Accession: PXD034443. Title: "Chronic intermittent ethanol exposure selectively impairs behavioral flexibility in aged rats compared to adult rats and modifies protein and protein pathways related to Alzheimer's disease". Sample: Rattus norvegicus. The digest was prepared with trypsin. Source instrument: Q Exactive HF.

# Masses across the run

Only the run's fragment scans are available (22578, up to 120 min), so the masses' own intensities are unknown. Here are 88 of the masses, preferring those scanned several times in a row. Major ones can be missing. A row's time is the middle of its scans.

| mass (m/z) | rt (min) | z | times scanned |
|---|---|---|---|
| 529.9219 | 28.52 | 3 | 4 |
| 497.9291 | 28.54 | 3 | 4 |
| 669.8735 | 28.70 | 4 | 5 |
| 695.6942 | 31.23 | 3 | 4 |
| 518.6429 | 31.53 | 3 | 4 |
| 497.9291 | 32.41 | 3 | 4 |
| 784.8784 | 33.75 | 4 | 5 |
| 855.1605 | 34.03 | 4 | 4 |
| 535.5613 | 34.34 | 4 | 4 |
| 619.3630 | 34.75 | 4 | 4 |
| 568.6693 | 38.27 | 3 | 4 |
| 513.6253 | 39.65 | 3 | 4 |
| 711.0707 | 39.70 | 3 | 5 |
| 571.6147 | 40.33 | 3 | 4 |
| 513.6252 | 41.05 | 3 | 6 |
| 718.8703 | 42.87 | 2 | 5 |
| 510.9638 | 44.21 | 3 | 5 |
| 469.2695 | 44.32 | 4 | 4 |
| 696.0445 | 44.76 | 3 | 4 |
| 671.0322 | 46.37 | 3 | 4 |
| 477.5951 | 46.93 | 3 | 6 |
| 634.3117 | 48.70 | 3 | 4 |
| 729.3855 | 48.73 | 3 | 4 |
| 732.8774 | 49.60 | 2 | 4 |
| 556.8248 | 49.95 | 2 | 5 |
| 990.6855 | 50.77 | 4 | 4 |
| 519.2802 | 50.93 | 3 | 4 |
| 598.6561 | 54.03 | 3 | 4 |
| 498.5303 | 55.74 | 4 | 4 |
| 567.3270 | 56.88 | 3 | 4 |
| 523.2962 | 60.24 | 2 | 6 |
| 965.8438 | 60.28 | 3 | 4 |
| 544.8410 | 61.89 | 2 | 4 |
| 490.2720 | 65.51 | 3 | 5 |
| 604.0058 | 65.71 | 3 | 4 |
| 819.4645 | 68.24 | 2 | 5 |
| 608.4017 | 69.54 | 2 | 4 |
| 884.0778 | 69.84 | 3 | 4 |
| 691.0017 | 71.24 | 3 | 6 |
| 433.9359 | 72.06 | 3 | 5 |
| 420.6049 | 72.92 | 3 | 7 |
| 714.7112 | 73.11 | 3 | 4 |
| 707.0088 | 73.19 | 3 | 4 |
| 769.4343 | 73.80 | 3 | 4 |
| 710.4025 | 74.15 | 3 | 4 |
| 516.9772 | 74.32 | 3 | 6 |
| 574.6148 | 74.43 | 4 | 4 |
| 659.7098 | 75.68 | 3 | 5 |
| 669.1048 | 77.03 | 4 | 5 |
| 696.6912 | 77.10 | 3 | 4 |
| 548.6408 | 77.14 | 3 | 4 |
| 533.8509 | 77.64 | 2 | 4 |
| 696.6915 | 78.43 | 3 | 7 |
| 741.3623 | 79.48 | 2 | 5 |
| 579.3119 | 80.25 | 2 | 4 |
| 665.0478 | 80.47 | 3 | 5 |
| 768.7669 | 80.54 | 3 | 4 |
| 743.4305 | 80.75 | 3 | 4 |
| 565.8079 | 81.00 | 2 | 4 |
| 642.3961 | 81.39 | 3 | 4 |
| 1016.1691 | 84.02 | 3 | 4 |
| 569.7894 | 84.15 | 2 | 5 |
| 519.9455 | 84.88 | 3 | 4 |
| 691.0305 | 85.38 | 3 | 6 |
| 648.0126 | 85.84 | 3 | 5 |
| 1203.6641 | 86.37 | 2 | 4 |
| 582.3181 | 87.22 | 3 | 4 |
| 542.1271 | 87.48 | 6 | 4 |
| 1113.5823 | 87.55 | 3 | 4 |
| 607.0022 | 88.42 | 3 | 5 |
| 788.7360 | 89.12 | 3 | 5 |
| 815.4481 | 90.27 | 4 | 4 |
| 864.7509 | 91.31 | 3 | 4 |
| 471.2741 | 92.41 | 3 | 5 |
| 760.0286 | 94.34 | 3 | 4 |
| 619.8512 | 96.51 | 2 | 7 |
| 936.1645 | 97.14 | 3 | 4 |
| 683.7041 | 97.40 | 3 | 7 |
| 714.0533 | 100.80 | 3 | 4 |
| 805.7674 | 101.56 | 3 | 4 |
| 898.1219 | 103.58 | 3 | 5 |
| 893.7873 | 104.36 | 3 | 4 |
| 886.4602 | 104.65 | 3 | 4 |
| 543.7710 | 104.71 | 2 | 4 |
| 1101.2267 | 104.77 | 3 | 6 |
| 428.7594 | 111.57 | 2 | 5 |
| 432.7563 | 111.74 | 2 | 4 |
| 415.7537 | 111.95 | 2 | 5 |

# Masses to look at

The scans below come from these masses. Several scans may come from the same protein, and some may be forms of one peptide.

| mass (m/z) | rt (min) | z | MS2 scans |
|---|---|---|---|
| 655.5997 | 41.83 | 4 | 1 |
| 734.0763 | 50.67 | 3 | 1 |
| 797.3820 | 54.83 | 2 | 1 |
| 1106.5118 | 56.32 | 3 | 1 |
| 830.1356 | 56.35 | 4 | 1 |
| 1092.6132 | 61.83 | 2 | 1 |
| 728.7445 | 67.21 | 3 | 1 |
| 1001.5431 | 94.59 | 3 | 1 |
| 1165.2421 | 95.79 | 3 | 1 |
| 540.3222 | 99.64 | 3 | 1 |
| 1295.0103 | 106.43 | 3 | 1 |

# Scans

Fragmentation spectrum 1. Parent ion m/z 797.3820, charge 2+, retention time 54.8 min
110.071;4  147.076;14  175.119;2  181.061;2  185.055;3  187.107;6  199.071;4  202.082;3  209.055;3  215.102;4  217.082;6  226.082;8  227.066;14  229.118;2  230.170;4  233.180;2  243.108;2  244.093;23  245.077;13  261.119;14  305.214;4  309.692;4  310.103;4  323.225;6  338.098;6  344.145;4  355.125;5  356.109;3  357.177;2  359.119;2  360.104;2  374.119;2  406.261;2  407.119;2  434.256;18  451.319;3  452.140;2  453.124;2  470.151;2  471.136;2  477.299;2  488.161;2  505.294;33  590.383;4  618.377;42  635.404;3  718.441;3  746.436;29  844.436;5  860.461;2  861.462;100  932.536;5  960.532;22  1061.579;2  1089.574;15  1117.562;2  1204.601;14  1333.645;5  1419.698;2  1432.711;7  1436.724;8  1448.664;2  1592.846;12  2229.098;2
Candidate: (tmtpro)-EALQDVEDENQ (0.99)
Fragment annotation: 861.462 is b5 | 618.377 is b3 | 505.294 is b2 | 746.436 is b4 | 244.093 is y2-17 | 960.532 is b6 | 434.256 is b1 | 1089.574 is b7 | 227.066 is internal ED-18 | 147.076 is y1 | 1204.601 is b8 | 261.119 is y2 | 245.077 is internal ED | 187.107 is internal DV-28 | 217.082 is internal ED-28 | 932.536 is a6 | 1333.645 is b9 | 844.436 is b5-17 | 305.214 is intact tag | 590.383 is a3 | 344.145 is internal DVE | 215.102 is internal DV | 356.109 is internal EDE-18 | 718.441 is a4 | 488.161 is y4-17 | 357.177 is internal LQD | 229.118 is internal VE | 477.299 is a2 | 359.119 is internal DEN | 243.108 is y2-18 | 1061.579 is a7 | 374.119 is internal EDE | 406.261 is a1

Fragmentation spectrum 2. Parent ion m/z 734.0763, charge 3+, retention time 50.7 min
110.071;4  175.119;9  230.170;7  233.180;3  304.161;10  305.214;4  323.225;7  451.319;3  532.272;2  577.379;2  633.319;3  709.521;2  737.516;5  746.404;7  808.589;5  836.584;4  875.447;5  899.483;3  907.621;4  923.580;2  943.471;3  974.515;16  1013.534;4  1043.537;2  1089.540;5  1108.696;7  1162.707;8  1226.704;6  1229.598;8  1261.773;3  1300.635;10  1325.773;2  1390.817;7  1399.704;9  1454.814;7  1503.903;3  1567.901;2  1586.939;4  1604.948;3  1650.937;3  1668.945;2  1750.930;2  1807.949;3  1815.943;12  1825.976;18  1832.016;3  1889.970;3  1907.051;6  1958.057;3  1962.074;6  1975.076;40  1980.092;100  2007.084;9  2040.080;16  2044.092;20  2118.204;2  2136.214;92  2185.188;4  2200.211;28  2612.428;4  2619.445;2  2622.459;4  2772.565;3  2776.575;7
Candidate: (tmtpro)-K(tmtpro)VAGM(ox)DVELTVEER (0.99)
Fragment annotation: 2200.211 is parent | 974.515 is y8 | 1300.635 is y12-64 | 304.161 is y2 | 1399.704 is y13-64 | 175.119 is y1 | 1162.707 is b6-64 | 1229.598 is y11-64 | 746.404 is y6 | 1390.817 is b8-64 | 1454.814 is b8 | 1226.704 is b6 | 1089.540 is y9 | 808.589 is a2 | 737.516 is b1 | 875.447 is y7 | 907.621 is b3 | 836.584 is b2 | 305.214 is intact tag | 1261.773 is b7-64 | 1503.903 is b9-64 | 1604.948 is b10-64 | 633.319 is y5 | 1650.937 is b10-18 | 1668.945 is b10 | 1567.901 is b9 | 709.521 is a1 | 1325.773 is b7 | 532.272 is y4

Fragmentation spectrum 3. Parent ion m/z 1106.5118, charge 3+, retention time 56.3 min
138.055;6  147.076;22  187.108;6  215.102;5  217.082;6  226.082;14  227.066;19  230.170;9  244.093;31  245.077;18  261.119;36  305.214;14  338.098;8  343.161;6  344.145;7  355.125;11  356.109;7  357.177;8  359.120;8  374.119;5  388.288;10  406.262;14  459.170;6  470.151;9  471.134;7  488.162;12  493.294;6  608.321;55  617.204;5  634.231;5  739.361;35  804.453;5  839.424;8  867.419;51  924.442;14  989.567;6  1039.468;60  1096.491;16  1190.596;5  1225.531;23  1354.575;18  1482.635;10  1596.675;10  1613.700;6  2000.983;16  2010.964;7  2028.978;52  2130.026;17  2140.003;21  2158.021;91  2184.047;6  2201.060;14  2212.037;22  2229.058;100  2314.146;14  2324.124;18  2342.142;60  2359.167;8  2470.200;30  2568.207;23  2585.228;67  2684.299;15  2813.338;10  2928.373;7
Compared with scan 1, this peptide measures about 1723.76 Da heavier. The peaks in common include scan 1's y1 and y2. Moved by the same mass: that scan's b1 to 2158.021 (b14 here), b2 to 2229.058 (b15 here), b3 to 2342.142 (b16 here), b4 to 2470.200 (b17 here), b5 to 2585.228 (b18 here).
Candidate: (tmtpro)-TSDMQGDGEEQNK(tmtpro)EALQDVEDENQ (0.99)
Fragment annotation: 2229.058 is b15 | 2158.021 is b14 | 2585.228 is b18 | 1039.468 is b7 | 2342.142 is b16 | 608.321 is b3 | 2028.978 is b13 | 867.419 is b5 | 261.119 is y2 | 739.361 is b4 | 244.093 is y2-17 | 2470.200 is b17 | 1225.531 is b9 | 2568.207 is b18-17 | 147.076 is y1 | 2212.037 is b15-17 | 2140.003 is b14-18 | 227.066 is internal ED-18 | 1354.575 is b10 | 245.077 is internal ED | 2324.124 is b16-18 | 2130.026 is a14 | 2000.983 is a13 | 1096.491 is b8 | 2684.299 is b19 | 2201.060 is a15 | 2314.146 is a16 | 924.442 is b6 | 305.214 is intact tag | 406.262 is b1 | 488.162 is y4-17 | 2813.338 is b20 | 1596.675 is b12 | 1482.635 is b11 | 357.177 is internal LQD | 359.120 is internal DEN | 839.424 is a5 | 2010.964 is b13-18 | 344.145 is internal DVE | 356.109 is internal EDE-18 | 2928.373 is b21 | 217.082 is internal ED-28 | 187.108 is internal DV-28 | 493.294 is b2 | 343.161 is internal QDV | 459.170 is internal DVED | 634.231 is y5 | 804.453 is internal EQNK(tmtpro) | 215.102 is internal DV | 374.119 is internal EDE | 617.204 is y5-17

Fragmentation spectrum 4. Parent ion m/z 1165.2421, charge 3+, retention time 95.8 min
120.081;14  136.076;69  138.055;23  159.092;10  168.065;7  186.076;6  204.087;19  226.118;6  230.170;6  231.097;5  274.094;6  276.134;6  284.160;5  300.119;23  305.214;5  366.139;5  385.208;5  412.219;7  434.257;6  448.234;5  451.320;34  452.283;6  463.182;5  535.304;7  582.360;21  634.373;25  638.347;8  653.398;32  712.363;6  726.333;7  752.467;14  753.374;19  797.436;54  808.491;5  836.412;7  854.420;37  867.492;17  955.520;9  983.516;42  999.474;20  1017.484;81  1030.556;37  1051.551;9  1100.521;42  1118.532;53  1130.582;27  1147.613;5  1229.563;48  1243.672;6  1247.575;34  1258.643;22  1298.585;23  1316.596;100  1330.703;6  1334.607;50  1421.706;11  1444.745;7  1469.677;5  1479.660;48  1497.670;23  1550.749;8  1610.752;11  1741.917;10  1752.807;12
Candidate: (tmtpro)-ETVYWFQYESDPSLNSNVYDVAMK(tmtpro) (0.99)
Fragment annotation: 136.076 is imm Y | 797.436 is b4 | 1118.532 is y17(2+) | 983.516 is b5 | 1030.556 is y6 | 451.320 is y1 | 653.398 is y3 | 1130.582 is b6 | 634.373 is b3 | 300.119 is internal SDP | 1258.643 is b7 | 582.360 is y2 | 867.492 is y5 | 752.467 is y4 | 120.081 is imm F | 1752.807 is b11 | 1421.706 is b8 | 159.092 is imm W | 1741.917 is y13 | 955.520 is a5 | 1550.749 is b9 | 1444.745 is y10 | 535.304 is b2 | 412.219 is internal PSLN | 434.257 is b1 | 1330.703 is y9 | 1243.672 is y8 | 276.134 is internal FQ | 305.214 is intact tag

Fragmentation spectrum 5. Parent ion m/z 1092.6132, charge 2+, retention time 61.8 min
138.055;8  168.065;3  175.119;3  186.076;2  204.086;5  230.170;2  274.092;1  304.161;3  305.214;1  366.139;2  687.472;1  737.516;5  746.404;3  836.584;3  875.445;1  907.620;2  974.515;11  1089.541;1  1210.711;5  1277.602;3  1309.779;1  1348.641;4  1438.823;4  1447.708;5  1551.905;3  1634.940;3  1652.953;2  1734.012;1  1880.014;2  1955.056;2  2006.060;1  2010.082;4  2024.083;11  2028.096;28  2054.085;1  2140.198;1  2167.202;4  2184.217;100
Compared with scan 2, the neutral mass is about 16.00 Da lighter. Shared peaks include scan 2's b2, b3, y1, y2, y6, y7, y8 and y9. Shifted by that mass: that scan's b6 to 1210.711, b7 to 1309.779, b8 to 1438.823, b9 to 1551.905, b10 to 1652.953.
Candidate: (tmtpro)-K(tmtpro)VAGMDVELTVEER (0.99)
Fragment annotation: 2184.217 is parent | 974.515 is y8 | 737.516 is b1 | 1210.711 is b6 | 1447.708 is y13 | 1348.641 is y12 | 1438.823 is b8 | 304.161 is y2 | 175.119 is y1 | 746.404 is y6 | 1551.905 is b9 | 1277.602 is y11 | 836.584 is b2 | 1634.940 is b10-18 | 1652.953 is b10 | 907.620 is b3 | 1309.779 is b7 | 875.445 is y7 | 1089.541 is y9 | 305.214 is intact tag | 1734.012 is b11-18

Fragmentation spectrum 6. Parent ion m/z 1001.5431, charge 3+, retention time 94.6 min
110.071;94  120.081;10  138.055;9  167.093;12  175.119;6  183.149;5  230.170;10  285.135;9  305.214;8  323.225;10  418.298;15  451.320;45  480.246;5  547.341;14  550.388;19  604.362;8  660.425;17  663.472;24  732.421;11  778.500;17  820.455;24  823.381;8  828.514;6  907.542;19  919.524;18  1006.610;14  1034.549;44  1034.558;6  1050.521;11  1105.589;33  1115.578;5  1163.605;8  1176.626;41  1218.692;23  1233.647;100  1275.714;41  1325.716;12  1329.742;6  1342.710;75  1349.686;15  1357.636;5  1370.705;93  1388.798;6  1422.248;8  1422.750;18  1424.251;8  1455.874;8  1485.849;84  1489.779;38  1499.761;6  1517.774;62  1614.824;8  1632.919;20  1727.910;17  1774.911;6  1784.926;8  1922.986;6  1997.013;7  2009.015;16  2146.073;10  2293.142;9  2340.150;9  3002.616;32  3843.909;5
Candidate: (tmtpro)-LELC(cam)VDAAGHFPIGPDVEDLVK(tmtpro) (0.99)
Fragment annotation: 1233.647 is b9 | 110.071 is imm H | 1370.705 is b10 | 1485.849 is y11 | 1342.710 is a10 | 1517.774 is b11 | 451.320 is y1 | 1034.549 is b6 | 1275.714 is y9 | 1176.626 is b8 | 1489.779 is a11 | 1105.589 is b7 | 3002.616 is parent | 663.472 is y3 | 820.455 is b4 | 1218.692 is y8 | 1632.919 is y12 | 550.388 is y2 | 907.542 is y5 | 919.524 is b5 | 660.425 is b3 | 1727.910 is b13 | 778.500 is y4 | 418.298 is b1 | 1006.610 is y6 | 547.341 is b2 | 120.081 is imm F | 2340.150 is b19 | 285.135 is internal HF | 1614.824 is b12 | 305.214 is intact tag | 1784.926 is b14 | 1997.013 is b16 | 1388.798 is y10 | 1499.761 is b11-18 | 480.246 is internal PIGPD

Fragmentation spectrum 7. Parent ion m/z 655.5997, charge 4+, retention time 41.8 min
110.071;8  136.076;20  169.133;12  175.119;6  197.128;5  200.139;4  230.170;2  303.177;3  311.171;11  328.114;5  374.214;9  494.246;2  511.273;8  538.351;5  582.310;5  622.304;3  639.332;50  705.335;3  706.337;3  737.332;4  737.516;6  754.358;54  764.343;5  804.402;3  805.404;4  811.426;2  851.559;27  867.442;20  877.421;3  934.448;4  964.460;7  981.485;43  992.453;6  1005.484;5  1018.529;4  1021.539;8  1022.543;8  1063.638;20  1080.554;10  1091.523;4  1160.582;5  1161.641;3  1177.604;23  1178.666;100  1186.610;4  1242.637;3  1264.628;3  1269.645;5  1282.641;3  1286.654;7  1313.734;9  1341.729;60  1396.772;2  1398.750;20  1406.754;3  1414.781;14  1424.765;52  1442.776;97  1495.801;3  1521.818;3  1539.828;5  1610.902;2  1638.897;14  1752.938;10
Candidate: (tmtpro)-K(tmtpro)NPDDYTPVNIDGAHAQR (0.99)
Fragment annotation: 1178.666 is b5 | 1442.776 is b7 | 1341.729 is b6 | 754.358 is y7 | 1424.765 is b7-18 | 639.332 is y6 | 981.485 is y9 | 851.559 is b2 | 1177.604 is y11 | 867.442 is y8 | 136.076 is imm Y | 1063.638 is b4 | 1638.897 is b9 | 1414.781 is a7 | 169.133 is internal PV-28 | 311.171 is internal PVN | 1752.938 is b10 | 1080.554 is y10 | 1313.734 is a6 | 374.214 is y3 | 110.071 is imm H | 511.273 is y4 | 964.460 is y9-17 | 737.516 is b1 | 175.119 is y1 | 197.128 is internal PV | 1160.582 is y11-17 | 328.114 is internal PDD | 1539.828 is b8 | 582.310 is y5 | 737.332 is y7-17 | 622.304 is y6-17 | 303.177 is y2 | 1161.641 is b5-17 | 1521.818 is b8-18 | 1610.902 is a9 | 494.246 is y4-17

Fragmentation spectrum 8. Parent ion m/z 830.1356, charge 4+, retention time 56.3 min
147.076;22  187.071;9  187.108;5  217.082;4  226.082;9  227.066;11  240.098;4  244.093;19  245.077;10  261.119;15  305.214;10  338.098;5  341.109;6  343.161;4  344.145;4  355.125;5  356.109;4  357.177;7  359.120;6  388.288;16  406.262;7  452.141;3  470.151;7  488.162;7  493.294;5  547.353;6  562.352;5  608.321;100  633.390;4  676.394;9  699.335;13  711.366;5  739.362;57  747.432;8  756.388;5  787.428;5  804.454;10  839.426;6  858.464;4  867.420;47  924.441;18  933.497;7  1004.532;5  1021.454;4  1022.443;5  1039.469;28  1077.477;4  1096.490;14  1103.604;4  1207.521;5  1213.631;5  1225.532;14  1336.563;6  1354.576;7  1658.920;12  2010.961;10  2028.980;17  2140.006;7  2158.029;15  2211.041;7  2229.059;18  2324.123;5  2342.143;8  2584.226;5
The same neutral mass as scan 3, in a different charge state and at about the same time. The peaks in common include scan 3's b9, b10, b13, b14, b15, b16, y1 and y2.
Candidate: (tmtpro)-TSDMQGDGEEQNK(tmtpro)EALQDVEDENQ (0.99)
Fragment annotation: 608.321 is b3 | 739.362 is b4 | 867.420 is b5 | 1039.469 is b7 | 147.076 is y1 | 244.093 is y2-17 | 2229.059 is b15 | 924.441 is b6 | 2028.980 is b13 | 2158.029 is b14 | 261.119 is y2 | 1096.490 is b8 | 1225.532 is b9 | 227.066 is internal ED-18 | 804.454 is internal EQNK(tmtpro) | 245.077 is internal ED | 305.214 is intact tag | 2010.961 is b13-18 | 187.071 is internal GE | 676.394 is internal NK(tmtpro)E | 2342.143 is b16 | 747.432 is internal NK(tmtpro)EA | 2140.006 is b14-18 | 406.262 is b1 | 1354.576 is b10 | 2211.041 is b15-18 | 357.177 is internal LQD | 488.162 is y4-17 | 547.353 is internal NK(tmtpro) | 1336.563 is b10-18 | 839.426 is a5 | 341.109 is internal DEN-18 | 359.120 is internal DEN | 493.294 is b2 | 2324.123 is b16-18 | 562.352 is internal K(tmtpro)E | 711.366 is a4 | 1207.521 is b9-18 | 1022.443 is b7-17 | 633.390 is internal K(tmtpro)EA | 343.161 is internal QDV | 217.082 is internal ED-28 | 344.145 is internal DVE | 1021.454 is b7-18

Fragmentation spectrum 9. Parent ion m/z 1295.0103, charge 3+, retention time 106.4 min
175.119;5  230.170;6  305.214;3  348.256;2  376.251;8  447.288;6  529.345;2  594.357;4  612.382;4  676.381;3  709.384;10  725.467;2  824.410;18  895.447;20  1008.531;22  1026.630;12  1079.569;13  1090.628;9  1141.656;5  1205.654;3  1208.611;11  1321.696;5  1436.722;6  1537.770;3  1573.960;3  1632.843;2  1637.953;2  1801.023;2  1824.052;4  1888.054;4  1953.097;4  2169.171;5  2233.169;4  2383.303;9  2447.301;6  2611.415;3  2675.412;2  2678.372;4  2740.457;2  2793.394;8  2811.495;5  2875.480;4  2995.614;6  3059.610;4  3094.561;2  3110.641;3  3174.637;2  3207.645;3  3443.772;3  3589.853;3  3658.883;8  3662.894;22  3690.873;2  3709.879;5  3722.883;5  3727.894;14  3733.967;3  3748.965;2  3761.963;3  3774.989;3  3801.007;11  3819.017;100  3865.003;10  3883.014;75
Candidate: (tmtpro)-AAFDDAIAELDTLSEESYK(tmtpro)DSTLIM(ox)QLLR (0.99)
Fragment annotation: 3883.014 is parent | 1008.531 is b7 | 895.447 is b6 | 824.410 is b5 | 1079.569 is b8 | 1026.630 is y9-64 | 1208.611 is b9 | 709.384 is b4 | 1090.628 is y9 | 2383.303 is y18-64 | 2793.394 is b20 | 376.251 is b1 | 2447.301 is y18 | 1436.722 is b11 | 447.288 is b2 | 2995.614 is y24-64 | 175.119 is y1 | 2169.171 is y16-64 | 2811.495 is y22-64 | 1141.656 is y10-64 | 1321.696 is b10 | 1824.052 is y13-64 | 1888.054 is y13 | 2875.480 is y22 | 612.382 is y5-64 | 594.357 is b3 | 3059.610 is y24 | 1953.097 is y14-64 | 2678.372 is b19 | 2233.169 is y16 | 1205.654 is y10 | 3110.641 is y25-64 | 1573.960 is y11-64 | 2611.415 is y20-64 | 1537.770 is b12 | 305.214 is intact tag | 3443.772 is y28-64 | 3207.645 is b24 | 676.381 is y5 | 3174.637 is y25 | 2675.412 is y20 | 3094.561 is b23 | 2740.457 is y21-64 | 725.467 is y6-64 | 3690.873 is b28-18 | 1801.023 is y12 | 529.345 is y4 | 348.256 is a1 | 1632.843 is b13-18 | 1637.953 is y11

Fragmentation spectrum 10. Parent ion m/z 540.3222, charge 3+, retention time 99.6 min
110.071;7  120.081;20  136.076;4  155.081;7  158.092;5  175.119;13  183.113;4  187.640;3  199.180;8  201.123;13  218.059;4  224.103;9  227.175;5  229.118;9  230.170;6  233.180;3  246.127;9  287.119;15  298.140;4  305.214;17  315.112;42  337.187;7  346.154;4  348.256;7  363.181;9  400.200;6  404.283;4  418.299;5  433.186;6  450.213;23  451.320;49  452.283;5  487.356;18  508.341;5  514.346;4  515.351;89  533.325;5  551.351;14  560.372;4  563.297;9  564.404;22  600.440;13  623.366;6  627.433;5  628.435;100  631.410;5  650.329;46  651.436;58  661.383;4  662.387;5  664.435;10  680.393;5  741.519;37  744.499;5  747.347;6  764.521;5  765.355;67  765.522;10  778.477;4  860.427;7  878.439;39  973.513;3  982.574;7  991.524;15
Candidate: (tmtpro)-PIILLDSLSGMR (0.99)
Fragment annotation: 628.435 is b3 | 515.351 is b2 | 765.355 is y7 | 650.329 is y6 | 878.439 is y8 | 741.519 is b4 | 450.213 is y4 | 487.356 is a2 | 305.214 is intact tag | 991.524 is y9 | 201.123 is internal SL | 175.119 is y1 | 600.440 is a3 | 229.118 is internal LD | 363.181 is y3 | 563.297 is y5 | 199.180 is internal II-28 | 860.427 is y8-18 | 747.347 is y7-18 | 433.186 is y4-17 | 227.175 is internal II | 158.092 is y1-17 | 346.154 is y3-17 | 183.113 is internal SL-18 | 973.513 is y9-18

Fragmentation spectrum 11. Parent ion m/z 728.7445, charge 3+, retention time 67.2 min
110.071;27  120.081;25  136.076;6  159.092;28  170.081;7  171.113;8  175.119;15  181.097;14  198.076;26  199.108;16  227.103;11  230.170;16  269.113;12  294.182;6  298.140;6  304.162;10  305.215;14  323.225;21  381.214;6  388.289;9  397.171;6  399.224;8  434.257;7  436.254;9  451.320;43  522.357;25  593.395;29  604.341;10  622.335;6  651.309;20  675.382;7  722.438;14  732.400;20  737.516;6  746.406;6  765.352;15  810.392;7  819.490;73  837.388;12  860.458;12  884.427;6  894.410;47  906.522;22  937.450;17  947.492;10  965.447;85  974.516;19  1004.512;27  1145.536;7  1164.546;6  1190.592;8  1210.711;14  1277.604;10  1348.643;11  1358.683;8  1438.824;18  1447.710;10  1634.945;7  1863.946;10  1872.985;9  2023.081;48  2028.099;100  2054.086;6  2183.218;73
Same neutral mass as scan 5, at another charge, but 5 min later. Shared peaks include that scan's b8, y1, y2, y6, y8, y11, y12 and y13.
Candidate: (tmtpro)-K(tmtpro)VAGMDVELTVEER (0.90)
Fragment annotation: 974.516 is y8 | 1438.824 is b8 | 175.119 is y1 | 305.215 is intact tag | 1210.711 is b6 | 1348.643 is y12 | 1447.710 is y13 | 304.162 is y2 | 1277.604 is y11 | 1634.945 is b10-18 | 746.406 is y6 | 737.516 is b1

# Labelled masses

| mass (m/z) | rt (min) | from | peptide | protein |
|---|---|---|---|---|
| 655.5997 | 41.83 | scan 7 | (tmtpro)-K(tmtpro)NPDDYTPVNIDGAHAQR | Vcpip1 |
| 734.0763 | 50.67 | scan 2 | (tmtpro)-K(tmtpro)VAGM(ox)DVELTVEER | Ywhae |
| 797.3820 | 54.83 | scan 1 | (tmtpro)-EALQDVEDENQ | Ywhae |
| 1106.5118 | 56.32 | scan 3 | (tmtpro)-TSDMQGDGEEQNK(tmtpro)EALQDVEDENQ | Ywhae |
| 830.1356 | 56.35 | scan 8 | (tmtpro)-TSDMQGDGEEQNK(tmtpro)EALQDVEDENQ | Ywhae |
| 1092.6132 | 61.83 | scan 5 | (tmtpro)-K(tmtpro)VAGMDVELTVEER | Ywhae |
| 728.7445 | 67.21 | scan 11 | (tmtpro)-K(tmtpro)VAGMDVELTVEER | Ywhae |
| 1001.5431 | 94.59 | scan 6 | (tmtpro)-LELC(cam)VDAAGHFPIGPDVEDLVK(tmtpro) | Vcpip1 |
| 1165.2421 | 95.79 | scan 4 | (tmtpro)-ETVYWFQYESDPSLNSNVYDVAMK(tmtpro) | Vcpip1 |
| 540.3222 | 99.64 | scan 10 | (tmtpro)-PIILLDSLSGMR | Vcpip1 |
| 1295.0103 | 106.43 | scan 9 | (tmtpro)-AAFDDAIAELDTLSEESYK(tmtpro)DSTLIM(ox)QLLR | Ywhae |

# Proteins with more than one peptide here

- Scans 1, 2, 3, 5, 8, 9 and 11: 4 peptides of 14-3-3 protein epsilon (Ywhae, P62260). These scans cover residues 29-42, 197-225 and 232-255 of its 255 residues.
- Scans 4, 6, 7 and 10: 4 peptides of Deubiquitinating protein VCPIP1 (Vcpip1, Q8CF97). These scans cover residues 301-312, 604-627, 657-674 and 958-979 of its 1221 residues.